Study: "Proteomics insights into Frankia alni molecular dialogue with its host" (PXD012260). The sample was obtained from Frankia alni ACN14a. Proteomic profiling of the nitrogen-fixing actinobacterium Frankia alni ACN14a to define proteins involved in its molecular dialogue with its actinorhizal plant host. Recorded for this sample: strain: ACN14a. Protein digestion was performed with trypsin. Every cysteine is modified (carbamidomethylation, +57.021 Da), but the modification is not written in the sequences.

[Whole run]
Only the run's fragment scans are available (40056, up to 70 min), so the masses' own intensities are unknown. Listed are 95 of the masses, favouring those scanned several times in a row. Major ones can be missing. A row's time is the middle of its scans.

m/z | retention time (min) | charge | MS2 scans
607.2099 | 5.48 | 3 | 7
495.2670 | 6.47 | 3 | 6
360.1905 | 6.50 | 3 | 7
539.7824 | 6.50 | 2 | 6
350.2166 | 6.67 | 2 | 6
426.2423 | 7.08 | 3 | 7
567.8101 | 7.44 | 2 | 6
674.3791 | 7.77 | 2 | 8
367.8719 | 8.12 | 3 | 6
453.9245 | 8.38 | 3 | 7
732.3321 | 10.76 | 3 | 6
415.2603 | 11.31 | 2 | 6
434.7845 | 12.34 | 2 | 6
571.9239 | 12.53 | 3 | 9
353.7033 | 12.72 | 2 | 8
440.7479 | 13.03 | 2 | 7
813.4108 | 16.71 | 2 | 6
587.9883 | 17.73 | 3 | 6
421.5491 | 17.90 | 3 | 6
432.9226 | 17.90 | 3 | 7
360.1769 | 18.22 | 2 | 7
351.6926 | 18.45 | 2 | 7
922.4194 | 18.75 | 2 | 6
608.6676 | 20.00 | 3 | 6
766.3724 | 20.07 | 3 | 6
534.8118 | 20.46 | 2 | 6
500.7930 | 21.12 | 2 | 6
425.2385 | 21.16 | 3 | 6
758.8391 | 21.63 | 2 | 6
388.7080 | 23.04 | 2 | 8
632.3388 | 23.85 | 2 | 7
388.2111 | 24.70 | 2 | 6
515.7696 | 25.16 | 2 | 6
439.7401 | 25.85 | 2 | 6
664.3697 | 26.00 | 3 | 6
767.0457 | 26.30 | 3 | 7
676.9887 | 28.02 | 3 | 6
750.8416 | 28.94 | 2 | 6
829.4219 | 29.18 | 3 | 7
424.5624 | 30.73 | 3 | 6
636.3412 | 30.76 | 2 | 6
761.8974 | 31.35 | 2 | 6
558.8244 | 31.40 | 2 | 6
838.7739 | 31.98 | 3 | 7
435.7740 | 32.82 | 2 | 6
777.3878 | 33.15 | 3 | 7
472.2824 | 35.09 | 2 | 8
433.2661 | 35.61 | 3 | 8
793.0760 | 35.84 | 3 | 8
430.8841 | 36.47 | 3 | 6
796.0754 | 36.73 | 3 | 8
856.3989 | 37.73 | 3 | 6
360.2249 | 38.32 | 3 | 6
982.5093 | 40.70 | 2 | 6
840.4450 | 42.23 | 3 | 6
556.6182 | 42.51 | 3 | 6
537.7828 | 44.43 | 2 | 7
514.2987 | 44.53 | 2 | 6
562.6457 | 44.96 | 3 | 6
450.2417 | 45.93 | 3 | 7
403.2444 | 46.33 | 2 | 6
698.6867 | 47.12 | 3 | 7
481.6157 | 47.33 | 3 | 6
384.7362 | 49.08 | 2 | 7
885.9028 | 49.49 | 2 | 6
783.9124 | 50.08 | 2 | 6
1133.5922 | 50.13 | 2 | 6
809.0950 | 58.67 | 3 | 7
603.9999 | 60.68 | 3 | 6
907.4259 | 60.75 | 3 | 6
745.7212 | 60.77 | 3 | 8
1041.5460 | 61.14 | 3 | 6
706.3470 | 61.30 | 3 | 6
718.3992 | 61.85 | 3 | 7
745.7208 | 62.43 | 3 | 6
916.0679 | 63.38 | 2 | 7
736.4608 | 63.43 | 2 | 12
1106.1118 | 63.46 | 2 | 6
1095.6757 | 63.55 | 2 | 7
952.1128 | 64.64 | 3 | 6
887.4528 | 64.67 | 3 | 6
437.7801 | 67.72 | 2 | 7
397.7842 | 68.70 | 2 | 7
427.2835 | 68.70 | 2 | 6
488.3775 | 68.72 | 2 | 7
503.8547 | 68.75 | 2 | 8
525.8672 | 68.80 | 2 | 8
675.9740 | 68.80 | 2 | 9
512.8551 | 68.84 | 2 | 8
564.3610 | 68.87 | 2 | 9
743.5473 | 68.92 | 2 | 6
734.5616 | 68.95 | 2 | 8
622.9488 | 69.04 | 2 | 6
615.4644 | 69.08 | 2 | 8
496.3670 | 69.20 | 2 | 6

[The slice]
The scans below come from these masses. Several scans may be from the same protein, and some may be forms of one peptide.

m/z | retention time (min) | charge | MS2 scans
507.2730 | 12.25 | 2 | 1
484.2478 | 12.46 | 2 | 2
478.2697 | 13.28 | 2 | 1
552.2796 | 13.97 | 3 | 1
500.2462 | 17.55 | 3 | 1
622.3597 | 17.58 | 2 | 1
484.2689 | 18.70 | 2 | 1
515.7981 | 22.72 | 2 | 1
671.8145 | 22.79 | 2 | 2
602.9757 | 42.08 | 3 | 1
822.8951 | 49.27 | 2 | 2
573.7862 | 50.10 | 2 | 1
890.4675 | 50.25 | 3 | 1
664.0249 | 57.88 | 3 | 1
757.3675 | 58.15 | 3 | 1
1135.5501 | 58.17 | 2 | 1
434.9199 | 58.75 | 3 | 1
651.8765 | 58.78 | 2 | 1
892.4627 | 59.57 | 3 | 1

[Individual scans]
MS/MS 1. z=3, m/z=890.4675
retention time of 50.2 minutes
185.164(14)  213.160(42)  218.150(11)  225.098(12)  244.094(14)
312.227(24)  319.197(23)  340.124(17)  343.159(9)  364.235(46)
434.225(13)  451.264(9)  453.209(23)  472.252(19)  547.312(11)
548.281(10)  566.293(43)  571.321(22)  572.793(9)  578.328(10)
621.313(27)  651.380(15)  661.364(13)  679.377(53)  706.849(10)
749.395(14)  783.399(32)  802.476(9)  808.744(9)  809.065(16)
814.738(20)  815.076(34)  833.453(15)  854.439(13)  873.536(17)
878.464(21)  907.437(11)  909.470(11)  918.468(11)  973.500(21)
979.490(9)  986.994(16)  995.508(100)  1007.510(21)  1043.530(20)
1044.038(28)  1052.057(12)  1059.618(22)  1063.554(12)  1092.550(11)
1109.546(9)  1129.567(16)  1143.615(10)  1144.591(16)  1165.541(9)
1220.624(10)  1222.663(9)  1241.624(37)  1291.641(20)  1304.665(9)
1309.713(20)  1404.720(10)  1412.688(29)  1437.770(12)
Plausible peptides: {"LLHSDLPGPVNIGNPHEMSILDTAK as its M+1 isotope": "99%"}
From: dTDP-glucose 4-6-dehydratase (rfbB, Q0RDT7)
Explained peaks: 995.508 (y19^2), 679.377 (b6), 364.235 (b3), 566.293 (b5), 1241.624 (y11), 815.076 (y23^3 13C), 1412.688 (y13), 1044.038 (y20-NH3^2 13C), 621.313 (y11^2), 453.209 (internal LHSD), 319.197 (y3), 878.464 (y8), 1007.510 (y9), 1043.530 (y20-NH3^2), 814.738 (y23^3), 340.124 (internal HSD), 986.994 (y19-NH3^2), 651.380 (a6), 833.453 (b8), 434.225 (y4), 661.364 (b6-H2O), 225.098 (internal HS), 1052.057 (y20^2), 918.468 (y17^2), 547.312 (y5), 218.150 (y2), 909.470 (y17-H2O^2), 548.281 (b5-H2O), 1143.615 (b11), 578.328 (internal PGPVNI), 706.849 (y13^2), 1109.546 (y21^2), 451.264 (b4), 572.793 (y10^2)

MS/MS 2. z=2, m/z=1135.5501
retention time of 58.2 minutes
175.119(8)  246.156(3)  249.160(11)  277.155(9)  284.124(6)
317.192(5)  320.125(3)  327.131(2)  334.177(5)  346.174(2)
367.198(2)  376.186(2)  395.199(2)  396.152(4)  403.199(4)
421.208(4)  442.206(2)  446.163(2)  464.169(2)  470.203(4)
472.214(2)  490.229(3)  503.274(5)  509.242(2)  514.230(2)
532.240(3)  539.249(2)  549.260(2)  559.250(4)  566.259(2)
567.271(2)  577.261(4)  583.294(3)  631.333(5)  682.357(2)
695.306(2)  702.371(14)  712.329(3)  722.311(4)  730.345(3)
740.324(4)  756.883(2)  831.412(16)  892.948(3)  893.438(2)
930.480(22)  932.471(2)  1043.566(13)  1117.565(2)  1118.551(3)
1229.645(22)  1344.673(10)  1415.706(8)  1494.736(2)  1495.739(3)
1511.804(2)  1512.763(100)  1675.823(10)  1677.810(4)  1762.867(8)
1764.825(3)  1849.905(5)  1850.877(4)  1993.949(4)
Plausible peptides: {"YLGSSSYPADWIVEAQWAAR": "99%"}
From: Aldoketoreductase (FRAAL5526, Q0REF1)
Explained peaks: 1512.763 (y13), 1229.645 (y10), 930.480 (y8), 831.412 (y7), 702.371 (y6), 1043.566 (y9), 249.160 (a2), 1675.823 (y14), 1344.673 (y11), 277.155 (b2), 1762.867 (y15), 1415.706 (y12), 175.119 (y1), 284.124 (internal PAD), 503.274 (y4), 631.333 (y5), 1849.905 (y16), 317.192 (y3), 334.177 (b3), 577.261 (b6-H2O), 403.199 (b4-H2O), 1993.949 (y18), 421.208 (b4), 740.324 (b7-H2O), 470.203 (internal PADW), 246.156 (y2), 1495.739 (y13-NH3), 490.229 (b5-H2O), 756.883 (y13^2), 682.357 (internal PADWIV), 1494.736 (y13-H2O)

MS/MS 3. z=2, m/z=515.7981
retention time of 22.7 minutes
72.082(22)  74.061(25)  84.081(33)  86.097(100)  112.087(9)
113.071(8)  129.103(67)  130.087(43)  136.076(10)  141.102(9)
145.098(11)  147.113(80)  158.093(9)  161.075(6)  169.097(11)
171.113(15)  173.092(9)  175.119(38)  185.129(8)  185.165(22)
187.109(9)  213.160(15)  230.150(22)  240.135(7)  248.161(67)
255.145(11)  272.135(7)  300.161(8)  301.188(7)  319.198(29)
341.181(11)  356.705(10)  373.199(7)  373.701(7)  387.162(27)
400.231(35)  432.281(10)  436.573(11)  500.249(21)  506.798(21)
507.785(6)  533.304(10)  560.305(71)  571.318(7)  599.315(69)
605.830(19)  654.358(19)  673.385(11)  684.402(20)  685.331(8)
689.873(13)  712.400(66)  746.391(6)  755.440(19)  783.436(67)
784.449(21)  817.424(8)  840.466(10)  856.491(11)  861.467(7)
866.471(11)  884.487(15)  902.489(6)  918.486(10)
Plausible peptides: {"RDDIVLATK": "95%"}
From: Aldoketoreductase (FRAAL5526, Q0REF1)
Explained peaks: 86.097 (immonium L/I), 147.113 (y1), 599.315 (b5), 248.161 (y2), 129.103 (y1-H2O), 783.436 (b7), 712.400 (b6), 130.087 (y1-NH3), 84.081 (immonium K-NH3), 319.198 (y3), 387.162 (b3), 74.061 (immonium T), 185.165 (internal IV-CO), 230.150 (y2-H2O), 72.082 (immonium V), 506.798 (prec-H2O^2), 500.249 (b4), 684.402 (a6), 755.440 (a7), 213.160 (internal IV), 884.487 (b8), 866.471 (b8-H2O), 856.491 (a8), 145.098 (internal AT-CO), 356.705 (b6^2), 432.281 (y4), 112.087 (immonium R-NH3), 173.092 (internal AT), 185.129 (internal LA), 300.161 (b5^2), 272.135 (b2), 571.318 (a5), 301.188 (y3-H2O)
Probably mixed in: LGSTIPSASAK, charge 2, m/z 516.29; its peaks: 171.113 (b2), 560.305 (y6), 673.385 (y7), 861.467 (y9), 918.486 (y10)

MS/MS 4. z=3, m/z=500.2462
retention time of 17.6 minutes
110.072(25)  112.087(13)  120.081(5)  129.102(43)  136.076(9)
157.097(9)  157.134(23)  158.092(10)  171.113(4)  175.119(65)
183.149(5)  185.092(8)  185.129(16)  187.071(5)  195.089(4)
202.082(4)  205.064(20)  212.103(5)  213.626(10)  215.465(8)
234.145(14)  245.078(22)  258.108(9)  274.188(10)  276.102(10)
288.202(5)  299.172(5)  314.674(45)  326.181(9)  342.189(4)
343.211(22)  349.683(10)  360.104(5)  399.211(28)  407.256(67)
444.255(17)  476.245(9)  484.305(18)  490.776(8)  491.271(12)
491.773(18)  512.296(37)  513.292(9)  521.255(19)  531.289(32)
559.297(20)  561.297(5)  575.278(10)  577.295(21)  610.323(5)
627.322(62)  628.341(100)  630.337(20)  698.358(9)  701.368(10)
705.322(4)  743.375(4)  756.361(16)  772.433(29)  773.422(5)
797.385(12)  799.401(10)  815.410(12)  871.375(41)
Plausible peptides: {"RGGAGLDEDPSTPAR": "99%"}
From: Aldoketoreductase (FRAAL5526, Q0REF1)
Explained peaks: 628.341 (y6), 175.119 (y1), 627.322 (b7), 314.674 (y6^2), 512.296 (b6), 531.289 (y5), 399.211 (b5), 343.211 (y3), 245.078 (internal DE), 444.255 (y4), 756.361 (b8), 112.087 (immonium R-NH3), 158.092 (y1-NH3), 213.626 (y4-H2O^2), 326.181 (y3-NH3), 157.097 (internal PS-CO), 185.092 (internal PS), 299.172 (internal GAGL), 360.104 (internal DED), 171.113 (internal GL), 743.375 (y7), 342.189 (b4)

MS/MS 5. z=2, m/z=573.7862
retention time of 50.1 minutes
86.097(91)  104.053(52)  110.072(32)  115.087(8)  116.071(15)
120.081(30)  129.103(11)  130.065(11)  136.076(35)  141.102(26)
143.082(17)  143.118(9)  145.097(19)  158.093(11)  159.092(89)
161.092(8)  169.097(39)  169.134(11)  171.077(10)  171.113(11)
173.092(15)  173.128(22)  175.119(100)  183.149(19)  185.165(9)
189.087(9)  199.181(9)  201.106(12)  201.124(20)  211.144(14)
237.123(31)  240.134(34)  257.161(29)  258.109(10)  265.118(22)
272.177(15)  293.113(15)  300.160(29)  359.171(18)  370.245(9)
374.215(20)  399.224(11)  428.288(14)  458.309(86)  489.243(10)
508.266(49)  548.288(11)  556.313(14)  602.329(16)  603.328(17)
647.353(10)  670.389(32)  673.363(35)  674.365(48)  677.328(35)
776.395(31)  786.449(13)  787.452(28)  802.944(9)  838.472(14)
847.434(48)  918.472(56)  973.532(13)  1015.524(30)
Plausible peptides: {"MPAAVEEMLR": "99%"}
From: Cytochrome P450 (FRAAL3061, Q0RLA0)
Explained peaks: 175.119 (y1), 86.097 (immonium L/I), 918.472 (y8), 104.053 (immonium M), 508.266 (y9^2), 847.434 (y7), 677.328 (y5), 240.134 (internal PAA), 776.395 (y6), 1015.524 (y9), 201.106 (a2), 548.288 (y4), 158.093 (y1-NH3)
Probably mixed in: TAWLALDAAGR, charge 2, m/z 572.81; its peaks: 173.092 (b2), 359.171 (b3), 374.215 (y4), 489.243 (y5), 602.329 (y6), 673.363 (y7), 786.449 (y8)

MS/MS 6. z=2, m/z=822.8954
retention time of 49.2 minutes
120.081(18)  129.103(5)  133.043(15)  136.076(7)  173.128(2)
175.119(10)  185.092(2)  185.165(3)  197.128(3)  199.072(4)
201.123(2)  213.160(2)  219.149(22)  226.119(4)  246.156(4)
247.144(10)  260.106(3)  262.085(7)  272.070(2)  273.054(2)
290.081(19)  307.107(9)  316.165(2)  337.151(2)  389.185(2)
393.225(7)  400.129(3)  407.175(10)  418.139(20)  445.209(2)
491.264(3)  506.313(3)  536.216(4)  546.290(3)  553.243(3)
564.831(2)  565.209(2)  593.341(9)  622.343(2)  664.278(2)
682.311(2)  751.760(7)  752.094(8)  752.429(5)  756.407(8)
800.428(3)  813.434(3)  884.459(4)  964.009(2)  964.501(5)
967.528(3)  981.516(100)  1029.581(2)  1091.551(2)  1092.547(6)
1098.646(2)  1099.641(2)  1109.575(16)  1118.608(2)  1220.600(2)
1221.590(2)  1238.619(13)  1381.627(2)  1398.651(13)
Plausible peptides: {"FVCEQPQYSIFAR": "99%"}
From: Aldoketoreductase (FRAAL5526, Q0REF1)
Explained peaks: 981.516 (y8), 219.149 (a2), 418.139 (internal CEQ), 290.081 (internal CE), 120.081 (immonium F), 1109.575 (y9), 133.043 (immonium C(cam)), 1398.651 (y11), 1238.619 (y10), 247.144 (b2), 407.175 (b3), 175.119 (y1), 593.341 (y5), 756.407 (y6), 136.076 (immonium Y), 262.085 (internal CE-CO), 393.225 (y3), 1092.547 (y9-NH3), 884.459 (y7), 226.119 (internal QP), 536.216 (b4), 246.156 (y2), 546.290 (y9-H2O^2), 400.129 (internal CEQ-H2O), 506.313 (y4), 491.264 (y8^2), 260.106 (internal VC), 272.070 (internal CE-H2O), 664.278 (b5), 1381.627 (b11-H2O), 1221.590 (y10-NH3), 201.123 (internal SI), 1220.600 (y10-H2O), 173.128 (internal SI-CO), 389.185 (internal PQY)

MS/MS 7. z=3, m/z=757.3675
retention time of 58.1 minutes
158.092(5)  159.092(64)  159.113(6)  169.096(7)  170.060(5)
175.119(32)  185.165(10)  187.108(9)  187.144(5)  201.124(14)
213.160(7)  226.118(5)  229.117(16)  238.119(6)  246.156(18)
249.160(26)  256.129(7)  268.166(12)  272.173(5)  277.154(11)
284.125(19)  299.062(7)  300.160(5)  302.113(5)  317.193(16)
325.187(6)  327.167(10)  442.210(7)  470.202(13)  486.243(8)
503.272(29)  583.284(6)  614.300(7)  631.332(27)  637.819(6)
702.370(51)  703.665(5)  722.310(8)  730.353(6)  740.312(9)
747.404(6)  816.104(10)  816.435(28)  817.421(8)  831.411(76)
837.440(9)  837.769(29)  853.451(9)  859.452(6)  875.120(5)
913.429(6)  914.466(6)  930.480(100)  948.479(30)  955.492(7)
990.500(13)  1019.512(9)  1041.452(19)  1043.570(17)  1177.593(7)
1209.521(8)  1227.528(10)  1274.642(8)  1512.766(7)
The same neutral mass as scan 2, at another charge and at about the same time. The peaks in common include scan 2's y3, y4, y5, y6, y7, y8, y9 and y13.
Plausible peptides: {"YLGSSSYPADWIVEAQWAAR": "99%"}
From: Aldoketoreductase (FRAAL5526, Q0REF1)
Explained peaks: 930.480 (y8), 831.411 (y7), 159.092 (immonium W), 702.370 (y6), 175.119 (y1), 503.272 (y4), 631.332 (y5), 249.160 (a2), 284.125 (internal PAD), 1041.452 (b10), 246.156 (y2), 1043.570 (y9), 317.193 (y3), 229.117 (internal VE), 201.124 (internal VE-CO), 470.202 (internal PADW), 277.154 (b2), 1227.528 (b11), 185.165 (internal IV-CO), 486.243 (y4-NH3), 1209.521 (b11-H2O), 213.160 (internal IV), 1512.766 (y13), 169.096 (internal PA), 614.300 (y5-NH3), 583.284 (internal PADWI), 158.092 (y1-NH3), 302.113 (internal DW)

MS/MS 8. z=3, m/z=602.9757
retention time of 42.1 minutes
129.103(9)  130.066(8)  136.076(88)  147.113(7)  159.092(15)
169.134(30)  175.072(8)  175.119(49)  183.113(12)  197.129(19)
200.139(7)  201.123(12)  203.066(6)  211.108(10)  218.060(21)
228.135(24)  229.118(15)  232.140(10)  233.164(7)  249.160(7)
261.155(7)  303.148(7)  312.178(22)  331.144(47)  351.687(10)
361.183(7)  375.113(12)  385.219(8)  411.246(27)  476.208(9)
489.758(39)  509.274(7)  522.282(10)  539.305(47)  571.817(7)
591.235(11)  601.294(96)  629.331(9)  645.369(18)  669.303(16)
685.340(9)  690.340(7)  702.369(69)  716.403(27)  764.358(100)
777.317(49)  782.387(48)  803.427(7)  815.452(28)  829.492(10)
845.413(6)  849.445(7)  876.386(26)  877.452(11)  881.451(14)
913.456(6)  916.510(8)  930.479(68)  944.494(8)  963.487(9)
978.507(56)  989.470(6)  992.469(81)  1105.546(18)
Plausible peptides: {"RLDTDYIDLYQVHR": "99%"}
From: Aldoketoreductase (FRAAL5526, Q0REF1)
Explained peaks: 764.358 (b6), 601.294 (b5), 136.076 (immonium Y), 992.469 (b8), 702.369 (y5), 930.479 (y7), 175.119 (y1), 539.305 (y4), 815.452 (y6), 411.246 (y3), 228.135 (internal QV), 312.178 (y2), 1105.546 (b9), 229.118 (internal LD), 201.123 (internal LD-CO), 522.282 (y8^2), 351.687 (y5^2), 685.340 (y5-NH3), 385.219 (b3), 200.139 (internal QV-CO), 913.456 (y7-NH3)
Probably mixed in: CGLVWDDADR, charge 2, m/z 603.76; its peaks: 218.060 (b2), 331.144 (b3), 361.183 (y3), 476.208 (y4), 591.235 (y5), 777.317 (y6), 876.386 (y7), 989.470 (y8)

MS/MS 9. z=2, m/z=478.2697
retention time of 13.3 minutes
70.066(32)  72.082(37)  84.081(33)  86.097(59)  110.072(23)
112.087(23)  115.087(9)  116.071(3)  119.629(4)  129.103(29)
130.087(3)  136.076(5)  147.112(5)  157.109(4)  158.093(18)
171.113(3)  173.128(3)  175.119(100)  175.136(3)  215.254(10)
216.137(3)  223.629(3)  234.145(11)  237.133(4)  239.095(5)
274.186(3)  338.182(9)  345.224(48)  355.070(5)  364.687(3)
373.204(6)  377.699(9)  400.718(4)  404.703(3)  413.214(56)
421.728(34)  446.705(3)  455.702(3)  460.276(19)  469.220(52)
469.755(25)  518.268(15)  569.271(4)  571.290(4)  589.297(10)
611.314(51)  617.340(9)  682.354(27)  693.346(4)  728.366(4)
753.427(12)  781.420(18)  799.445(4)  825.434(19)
Plausible peptides: {"IPREDAVR": "99%"}
From: Cytochrome P450 (FRAAL3061, Q0RLA0)
Explained peaks: 175.119 (y1), 86.097 (immonium L/I), 413.214 (y7-NH3^2), 611.314 (b5), 345.224 (y3), 72.082 (immonium V), 421.728 (y7^2), 70.066 (immonium P), 682.354 (b6), 469.755 (prec-NH3^2), 112.087 (immonium R-NH3), 158.093 (y1-NH3), 781.420 (b7), 753.427 (a7), 589.297 (y5), 373.204 (y6^2), 569.271 (internal PREDA), 728.366 (y6-NH3), 571.290 (y5-H2O), 157.109 (y1-H2O), 364.687 (y6-NH3^2), 171.113 (internal AV), 274.186 (y2)

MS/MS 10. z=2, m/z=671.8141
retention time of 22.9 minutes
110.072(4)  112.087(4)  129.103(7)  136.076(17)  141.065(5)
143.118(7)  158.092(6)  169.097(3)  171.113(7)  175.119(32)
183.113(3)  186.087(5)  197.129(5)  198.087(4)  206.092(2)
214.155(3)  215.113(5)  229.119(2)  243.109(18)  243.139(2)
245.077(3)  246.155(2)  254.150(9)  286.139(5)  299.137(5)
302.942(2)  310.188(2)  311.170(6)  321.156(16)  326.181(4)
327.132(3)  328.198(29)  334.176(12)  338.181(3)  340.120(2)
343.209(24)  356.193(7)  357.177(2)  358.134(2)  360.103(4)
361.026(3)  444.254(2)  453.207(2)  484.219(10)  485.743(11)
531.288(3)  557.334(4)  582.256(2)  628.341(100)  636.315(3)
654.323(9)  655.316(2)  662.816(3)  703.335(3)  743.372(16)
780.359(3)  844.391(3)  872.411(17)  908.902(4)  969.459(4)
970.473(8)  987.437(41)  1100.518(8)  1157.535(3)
Compared with scan 4, the neutral mass is about 156.10 Da lighter. Shared peaks include scan 4's y1, y3, y4, y5, y6 and y7. Shifted by that mass: that scan's b4 to 186.087 (b3 here), b5 to 243.109 (b4 here), b6 to 356.193 (b5 here).
Plausible peptides: {"GGAGLDEDPSTPAR": "99%"}
From: Aldoketoreductase (FRAAL5526, Q0REF1)
Explained peaks: 628.341 (y6), 987.437 (y9), 175.119 (y1), 328.198 (a5), 343.209 (y3), 243.109 (b4), 872.411 (y8), 743.372 (y7), 1100.518 (y10), 143.118 (internal GL-CO), 356.193 (b5), 171.113 (internal GL), 158.092 (a3), 215.113 (a4), 186.087 (b3), 286.139 (internal GLD), 326.181 (y3-NH3), 112.087 (immonium R-NH3), 360.103 (internal DED), 662.816 (prec-H2O^2), 169.097 (internal PA), 1157.535 (y11), 245.077 (internal DE), 338.181 (b5-H2O), 531.288 (y5), 444.254 (y4), 229.119 (internal LD), 357.177 (internal AGLD), 453.207 (b6-H2O), 246.155 (y2), 582.256 (b7-H2O)

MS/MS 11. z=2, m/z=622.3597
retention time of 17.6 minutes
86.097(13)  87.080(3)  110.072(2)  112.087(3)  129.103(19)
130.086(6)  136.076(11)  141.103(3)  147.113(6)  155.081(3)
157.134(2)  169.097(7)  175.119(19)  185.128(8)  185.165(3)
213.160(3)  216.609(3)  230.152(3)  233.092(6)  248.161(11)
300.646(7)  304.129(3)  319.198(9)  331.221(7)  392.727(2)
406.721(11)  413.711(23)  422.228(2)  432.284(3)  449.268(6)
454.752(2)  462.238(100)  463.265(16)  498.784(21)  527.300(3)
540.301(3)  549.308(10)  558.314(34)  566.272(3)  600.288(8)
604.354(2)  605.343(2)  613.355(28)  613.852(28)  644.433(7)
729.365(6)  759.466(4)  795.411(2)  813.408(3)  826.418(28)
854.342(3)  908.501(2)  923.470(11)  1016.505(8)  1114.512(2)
Compared with scan 3, the neutral mass is about 213.12 Da heavier. The peaks in common include scan 3's y1, y2, y3 and y4. Shifted by that mass, divided by the ion's charge: scan 3's b3 to 600.288 (b5 here), b5^2 to 406.721 (b7^2 here), b6^2 to 463.265 (b8^2 here).
Plausible peptides: {"GRRDDIVLATK": "99%"}
From: Aldoketoreductase (FRAAL5526, Q0REF1)
Explained peaks: 613.852 (prec-NH3^2), 613.355 (prec-H2O^2), 498.784 (b9^2), 129.103 (y1-H2O), 463.265 (b8^2), 86.097 (immonium L/I), 406.721 (b7^2), 248.161 (y2), 549.308 (b10^2), 319.198 (y3), 600.288 (b5), 300.646 (b5^2), 644.433 (y6), 147.113 (y1), 130.086 (y1-NH3), 759.466 (y7), 432.284 (y4), 540.301 (b10-H2O^2), 230.152 (y2-H2O), 112.087 (immonium R-NH3), 795.411 (b7-NH3), 908.501 (b8-NH3), 454.752 (b8-NH3^2)

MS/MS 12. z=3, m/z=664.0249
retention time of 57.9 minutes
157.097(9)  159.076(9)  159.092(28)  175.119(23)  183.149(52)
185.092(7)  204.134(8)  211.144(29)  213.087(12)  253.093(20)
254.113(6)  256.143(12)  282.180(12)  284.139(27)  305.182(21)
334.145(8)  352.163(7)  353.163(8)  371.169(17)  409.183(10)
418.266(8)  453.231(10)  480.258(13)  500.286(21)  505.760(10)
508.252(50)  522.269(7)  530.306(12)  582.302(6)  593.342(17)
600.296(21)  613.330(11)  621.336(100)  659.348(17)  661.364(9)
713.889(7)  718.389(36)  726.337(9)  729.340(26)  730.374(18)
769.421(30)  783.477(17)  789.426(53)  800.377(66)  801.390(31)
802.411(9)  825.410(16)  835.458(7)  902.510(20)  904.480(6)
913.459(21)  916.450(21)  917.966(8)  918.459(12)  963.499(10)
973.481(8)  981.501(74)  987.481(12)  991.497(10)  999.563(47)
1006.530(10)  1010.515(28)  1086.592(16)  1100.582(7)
Plausible peptides: {"HDVGVIPWSPLAGGWLTGK": "99%"}
From: Aldoketoreductase (FRAAL5526, Q0REF1)
Explained peaks: 621.336 (b6), 789.426 (y8), 508.252 (b5), 999.563 (y10), 718.389 (b7), 159.092 (immonium W), 500.286 (y10^2), 305.182 (y3), 253.093 (b2), 902.510 (y9), 371.169 (internal PWS), 593.342 (a6), 1086.592 (y11), 480.258 (a5), 282.180 (internal PLA), 991.497 (b9), 963.499 (a9), 409.183 (b4), 661.364 (y6), 353.163 (internal PWS-H2O), 973.481 (b9-H2O), 204.134 (y2), 418.266 (y4), 352.163 (b3), 582.302 (internal PLAGGW)
Probably mixed in: GVVERIDPDPLAEFFMR, charge 3, m/z 664.34; its peaks: 157.097 (b2), 175.119 (y1), 453.231 (y3), 600.296 (y4), 729.340 (y5), 769.421 (b7), 800.377 (y6), 913.459 (y7), 981.501 (b9), 1010.515 (y8)

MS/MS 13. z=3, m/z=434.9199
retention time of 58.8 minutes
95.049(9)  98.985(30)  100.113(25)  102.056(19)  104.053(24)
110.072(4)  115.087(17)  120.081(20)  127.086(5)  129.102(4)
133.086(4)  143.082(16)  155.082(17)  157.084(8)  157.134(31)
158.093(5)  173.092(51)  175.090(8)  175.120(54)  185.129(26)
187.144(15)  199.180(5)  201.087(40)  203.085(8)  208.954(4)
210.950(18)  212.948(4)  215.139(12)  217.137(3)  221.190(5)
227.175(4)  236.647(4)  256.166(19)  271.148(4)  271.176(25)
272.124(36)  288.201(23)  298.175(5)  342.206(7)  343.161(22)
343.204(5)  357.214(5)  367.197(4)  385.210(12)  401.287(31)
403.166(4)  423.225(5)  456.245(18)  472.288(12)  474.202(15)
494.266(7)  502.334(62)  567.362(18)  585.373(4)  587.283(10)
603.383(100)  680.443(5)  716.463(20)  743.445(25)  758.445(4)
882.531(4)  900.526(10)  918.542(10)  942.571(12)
Plausible peptides: {"AEAIAMITTLLR": "99%"}
From: Cytochrome P450 (FRAAL3061, Q0RLA0)
Explained peaks: 603.383 (y5), 502.334 (y4), 175.120 (y1), 173.092 (a2), 201.087 (b2), 272.124 (b3), 401.287 (y3), 157.134 (internal AI-CO), 185.129 (internal AI), 271.176 (y2-NH3), 104.053 (immonium M), 288.201 (y2), 716.463 (y6), 256.166 (internal AIA), 102.056 (immonium E), 456.245 (b5), 187.144 (internal IT-CO), 385.210 (b4), 215.139 (internal IT), 918.542 (y8), 587.283 (b6), 900.526 (y8-H2O), 203.085 (internal AM), 175.090 (internal AM-CO), 199.180 (internal LL-CO), 158.093 (y1-NH3), 357.214 (a4), 585.373 (y5-H2O), 367.197 (b4-H2O), 227.175 (internal LL)

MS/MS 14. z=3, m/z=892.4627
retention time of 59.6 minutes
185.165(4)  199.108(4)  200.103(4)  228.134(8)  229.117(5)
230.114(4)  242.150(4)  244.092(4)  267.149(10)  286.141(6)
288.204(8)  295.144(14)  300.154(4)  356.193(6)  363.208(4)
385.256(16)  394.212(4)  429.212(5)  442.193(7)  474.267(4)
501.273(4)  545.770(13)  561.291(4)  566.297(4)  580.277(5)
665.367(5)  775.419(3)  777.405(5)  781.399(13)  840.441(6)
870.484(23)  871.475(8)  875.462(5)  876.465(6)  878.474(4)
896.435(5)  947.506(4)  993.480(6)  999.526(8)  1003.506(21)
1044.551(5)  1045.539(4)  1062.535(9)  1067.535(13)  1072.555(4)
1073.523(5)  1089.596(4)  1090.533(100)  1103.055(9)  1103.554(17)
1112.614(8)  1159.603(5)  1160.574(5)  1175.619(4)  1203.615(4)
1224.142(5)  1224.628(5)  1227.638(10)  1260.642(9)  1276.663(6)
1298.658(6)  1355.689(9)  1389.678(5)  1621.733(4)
Plausible peptides: {"TQAQLDDVLAGADVTLDATTLDAIDK as its M+2 isotope": "90%"}
From: Aldoketoreductase (FRAAL5526, Q0REF1)
Explained peaks: 781.399 (y15^2), 1062.535 (y10), 876.465 (y8), 1276.663 (y12), 429.212 (b4), 947.506 (y9), 230.114 (b2), 1175.619 (y11), 561.291 (y5), 775.419 (y7)

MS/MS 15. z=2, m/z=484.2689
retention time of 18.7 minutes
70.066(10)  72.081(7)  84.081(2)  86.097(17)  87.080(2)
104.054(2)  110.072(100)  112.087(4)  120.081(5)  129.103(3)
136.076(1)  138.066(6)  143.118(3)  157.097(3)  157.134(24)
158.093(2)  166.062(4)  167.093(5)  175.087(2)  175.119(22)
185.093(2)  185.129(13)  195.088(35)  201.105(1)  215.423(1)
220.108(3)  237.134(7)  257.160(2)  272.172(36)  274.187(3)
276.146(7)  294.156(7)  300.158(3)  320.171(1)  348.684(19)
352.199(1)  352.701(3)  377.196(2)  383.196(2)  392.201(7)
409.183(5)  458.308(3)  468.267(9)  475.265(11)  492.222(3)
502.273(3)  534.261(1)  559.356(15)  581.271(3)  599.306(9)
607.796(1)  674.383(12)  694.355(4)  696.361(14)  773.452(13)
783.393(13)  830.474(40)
Plausible peptides: {"HGVDTAIVR": "99%"}
From: dTDP-glucose 4-6-dehydratase (rfbB, Q0RDT7)
Explained peaks: 110.072 (immonium H), 830.474 (y8), 195.088 (b2), 157.134 (internal AI-CO), 175.119 (y1), 86.097 (immonium L/I), 559.356 (y5), 185.129 (internal AI), 773.452 (y7), 674.383 (y6), 475.265 (prec-H2O^2), 276.146 (b3-H2O), 72.081 (immonium V), 294.156 (b3), 409.183 (b4), 167.093 (a2), 694.355 (b7), 112.087 (immonium R-NH3), 157.097 (internal GV), 492.222 (b5-H2O), 274.187 (y2), 581.271 (b6), 129.103 (internal GV-CO), 458.308 (y4), 158.093 (y1-NH3), 257.160 (y2-NH3)

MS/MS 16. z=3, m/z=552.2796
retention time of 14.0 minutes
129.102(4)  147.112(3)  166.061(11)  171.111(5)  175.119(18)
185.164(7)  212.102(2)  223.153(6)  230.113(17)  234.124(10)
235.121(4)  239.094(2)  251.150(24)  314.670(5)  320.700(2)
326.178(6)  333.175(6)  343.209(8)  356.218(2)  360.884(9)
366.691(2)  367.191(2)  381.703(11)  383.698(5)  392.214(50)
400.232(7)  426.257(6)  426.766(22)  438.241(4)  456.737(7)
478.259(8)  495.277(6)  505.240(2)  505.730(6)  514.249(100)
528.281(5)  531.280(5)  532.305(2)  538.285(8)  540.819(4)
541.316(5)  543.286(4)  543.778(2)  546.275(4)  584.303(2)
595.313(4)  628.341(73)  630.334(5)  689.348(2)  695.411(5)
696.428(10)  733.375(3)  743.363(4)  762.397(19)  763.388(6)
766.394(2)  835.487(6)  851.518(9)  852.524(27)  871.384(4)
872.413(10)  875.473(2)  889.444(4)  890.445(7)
Compared with scan 4, the neutral mass is about 156.10 Da heavier. Shared peaks include that scan's y1, y3, y5, y6, y6^2 and y7.
Plausible peptides: {"RRGGAGLDEDPSTPAR": "90%"}
From: Aldoketoreductase (FRAAL5526, Q0REF1)
Explained peaks: 514.249 (b10^2), 628.341 (y6), 392.214 (b8^2), 175.119 (y1), 872.413 (y8), 538.285 (b6-NH3), 343.209 (y3), 456.737 (b9^2), 505.730 (b10-NH3^2), 326.178 (y3-NH3), 383.698 (b8-NH3^2), 314.670 (y6^2), 531.280 (y5), 171.111 (internal GL), 546.275 (prec-H2O^3), 743.363 (y7), 505.240 (b10-H2O^2), 766.394 (b8-NH3)

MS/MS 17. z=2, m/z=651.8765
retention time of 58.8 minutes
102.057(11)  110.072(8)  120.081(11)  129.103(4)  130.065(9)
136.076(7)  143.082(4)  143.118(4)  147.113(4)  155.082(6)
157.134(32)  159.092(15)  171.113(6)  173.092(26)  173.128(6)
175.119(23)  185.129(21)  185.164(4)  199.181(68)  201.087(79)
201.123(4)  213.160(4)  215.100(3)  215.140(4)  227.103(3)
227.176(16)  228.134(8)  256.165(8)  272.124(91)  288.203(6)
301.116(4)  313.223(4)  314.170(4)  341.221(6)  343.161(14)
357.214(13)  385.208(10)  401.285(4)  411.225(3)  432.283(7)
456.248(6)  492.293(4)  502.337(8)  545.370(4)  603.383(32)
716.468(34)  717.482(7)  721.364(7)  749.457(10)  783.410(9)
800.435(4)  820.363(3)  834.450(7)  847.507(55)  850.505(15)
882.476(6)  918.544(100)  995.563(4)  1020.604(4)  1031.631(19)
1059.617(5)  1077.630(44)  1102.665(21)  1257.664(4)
Same neutral mass as scan 13, at another charge and at about the same time. The peaks in common include scan 13's b5, y1, y2, y3, y4, y5, y6 and y8.
Plausible peptides: {"AEAIAMITTLLR": "99%"}
From: Cytochrome P450 (FRAAL3061, Q0RLA0)
Explained peaks: 918.544 (y8), 272.124 (b3), 201.087 (b2), 847.507 (y7), 716.468 (y6), 157.134 (internal AI-CO), 603.383 (y5), 173.092 (a2), 175.119 (y1), 185.129 (internal AI), 1102.665 (y10), 1031.631 (y9), 357.214 (a4), 385.208 (b4), 783.410 (b8-H2O), 502.337 (y4), 256.165 (internal AIA), 288.203 (y2), 456.248 (b5), 215.140 (internal IT), 314.170 (internal EAI), 401.285 (y3)
Probably mixed in: LIGGLTGFLATLK, charge 2, m/z 652.40; its peaks: 147.113 (y1), 227.176 (b2), 341.221 (b4), 432.283 (y4), 749.457 (y7), 850.505 (y8), 1020.604 (y10), 1077.630 (y11)

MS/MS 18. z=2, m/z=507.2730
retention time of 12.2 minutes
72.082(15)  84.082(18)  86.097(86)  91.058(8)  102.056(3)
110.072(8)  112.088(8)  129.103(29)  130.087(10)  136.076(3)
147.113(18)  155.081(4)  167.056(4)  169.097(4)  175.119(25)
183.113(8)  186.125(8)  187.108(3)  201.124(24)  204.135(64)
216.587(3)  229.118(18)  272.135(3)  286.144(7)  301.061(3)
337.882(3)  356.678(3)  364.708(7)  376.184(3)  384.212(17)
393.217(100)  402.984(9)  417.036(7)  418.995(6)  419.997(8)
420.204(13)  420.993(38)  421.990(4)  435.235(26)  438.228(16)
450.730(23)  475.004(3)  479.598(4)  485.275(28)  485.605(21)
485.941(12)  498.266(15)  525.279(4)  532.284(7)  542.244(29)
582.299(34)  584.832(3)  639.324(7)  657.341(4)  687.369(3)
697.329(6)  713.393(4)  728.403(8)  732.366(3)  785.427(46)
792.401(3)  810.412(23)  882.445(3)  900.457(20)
Plausible peptides: none found

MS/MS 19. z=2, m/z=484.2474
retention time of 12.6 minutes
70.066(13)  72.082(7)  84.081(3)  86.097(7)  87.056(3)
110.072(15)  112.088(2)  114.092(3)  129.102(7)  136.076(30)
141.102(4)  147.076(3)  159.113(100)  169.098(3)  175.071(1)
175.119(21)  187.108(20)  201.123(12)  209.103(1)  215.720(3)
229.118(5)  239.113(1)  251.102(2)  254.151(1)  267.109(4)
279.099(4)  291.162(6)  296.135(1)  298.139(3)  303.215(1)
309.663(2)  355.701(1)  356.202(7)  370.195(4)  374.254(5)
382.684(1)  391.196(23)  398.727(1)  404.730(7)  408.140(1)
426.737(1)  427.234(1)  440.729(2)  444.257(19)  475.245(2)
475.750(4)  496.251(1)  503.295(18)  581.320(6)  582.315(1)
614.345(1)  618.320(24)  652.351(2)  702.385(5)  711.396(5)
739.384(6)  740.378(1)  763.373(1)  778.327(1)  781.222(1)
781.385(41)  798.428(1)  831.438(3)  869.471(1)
Plausible peptides: {"SVYDEAKR": "99%"}
From: dTDP-glucose 4-6-dehydratase (rfbB, Q0RDT7)
Explained peaks: 159.113 (a2), 781.385 (y6), 136.076 (immonium Y), 618.320 (y5), 391.196 (y6^2), 175.119 (y1), 187.108 (b2), 503.295 (y4), 72.082 (immonium V), 374.254 (y3), 279.099 (internal YD), 84.081 (immonium K-NH3), 169.098 (b2-H2O), 475.245 (prec-H2O^2), 251.102 (internal YD-CO), 112.088 (immonium R-NH3), 440.729 (y7^2), 309.663 (y5^2), 408.140 (internal YDE), 382.684 (y6-NH3^2), 303.215 (y2), 763.373 (y6-H2O)

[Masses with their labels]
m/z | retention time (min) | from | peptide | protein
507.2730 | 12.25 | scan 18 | unknown | -
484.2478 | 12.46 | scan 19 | SVYDEAKR | rfbB
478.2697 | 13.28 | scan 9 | IPREDAVR | Cytochrome P450 (Q0RLA0)
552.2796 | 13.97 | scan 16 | RRGGAGLDEDPSTPAR | Aldoketoreductase (Q0REF1)
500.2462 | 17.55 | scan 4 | RGGAGLDEDPSTPAR | Aldoketoreductase (Q0REF1)
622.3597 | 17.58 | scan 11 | GRRDDIVLATK | Aldoketoreductase (Q0REF1)
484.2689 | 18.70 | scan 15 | HGVDTAIVR | rfbB
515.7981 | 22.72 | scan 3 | RDDIVLATK | Aldoketoreductase (Q0REF1)
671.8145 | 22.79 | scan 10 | GGAGLDEDPSTPAR | Aldoketoreductase (Q0REF1)
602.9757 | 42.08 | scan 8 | RLDTDYIDLYQVHR | Aldoketoreductase (Q0REF1)
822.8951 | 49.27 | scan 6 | FVCEQPQYSIFAR | Aldoketoreductase (Q0REF1)
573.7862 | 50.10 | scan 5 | MPAAVEEMLR | Cytochrome P450 (Q0RLA0)
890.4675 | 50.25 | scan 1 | LLHSDLPGPVNIGNPHEMSILDTAK as its M+1 isotope | rfbB
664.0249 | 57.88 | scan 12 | HDVGVIPWSPLAGGWLTGK | Aldoketoreductase (Q0REF1)
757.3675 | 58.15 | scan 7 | YLGSSSYPADWIVEAQWAAR | Aldoketoreductase (Q0REF1)
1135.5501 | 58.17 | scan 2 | YLGSSSYPADWIVEAQWAAR | Aldoketoreductase (Q0REF1)
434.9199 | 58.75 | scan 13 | AEAIAMITTLLR | Cytochrome P450 (Q0RLA0)
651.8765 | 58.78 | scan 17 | AEAIAMITTLLR | Cytochrome P450 (Q0RLA0)
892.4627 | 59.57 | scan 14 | TQAQLDDVLAGADVTLDATTLDAIDK as its M+2 isotope | Aldoketoreductase (Q0REF1)

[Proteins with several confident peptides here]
- Scans 1, 15 and 19: 3 peptides of dTDP-glucose 4-6-dehydratase (rfbB, Q0RDT7). These scans cover residues 173-180, 193-201 and 256-280 of its 346 residues.
- Scans 2, 3, 4, 6, 7, 8, 10, 11, 12, 14 and 16: 10 peptides of Aldoketoreductase (FRAAL5526, Q0REF1). These scans cover residues 70-80, 109-122, 147-166, 173-185, 198-216, 238-253 and 294-319 of its 348 residues.
- Scans 5, 9, 13 and 17: 3 peptides of Cytochrome P450 (FRAAL3061, Q0RLA0). These scans cover residues 153-160, 268-277 and 354-365 of its 394 residues.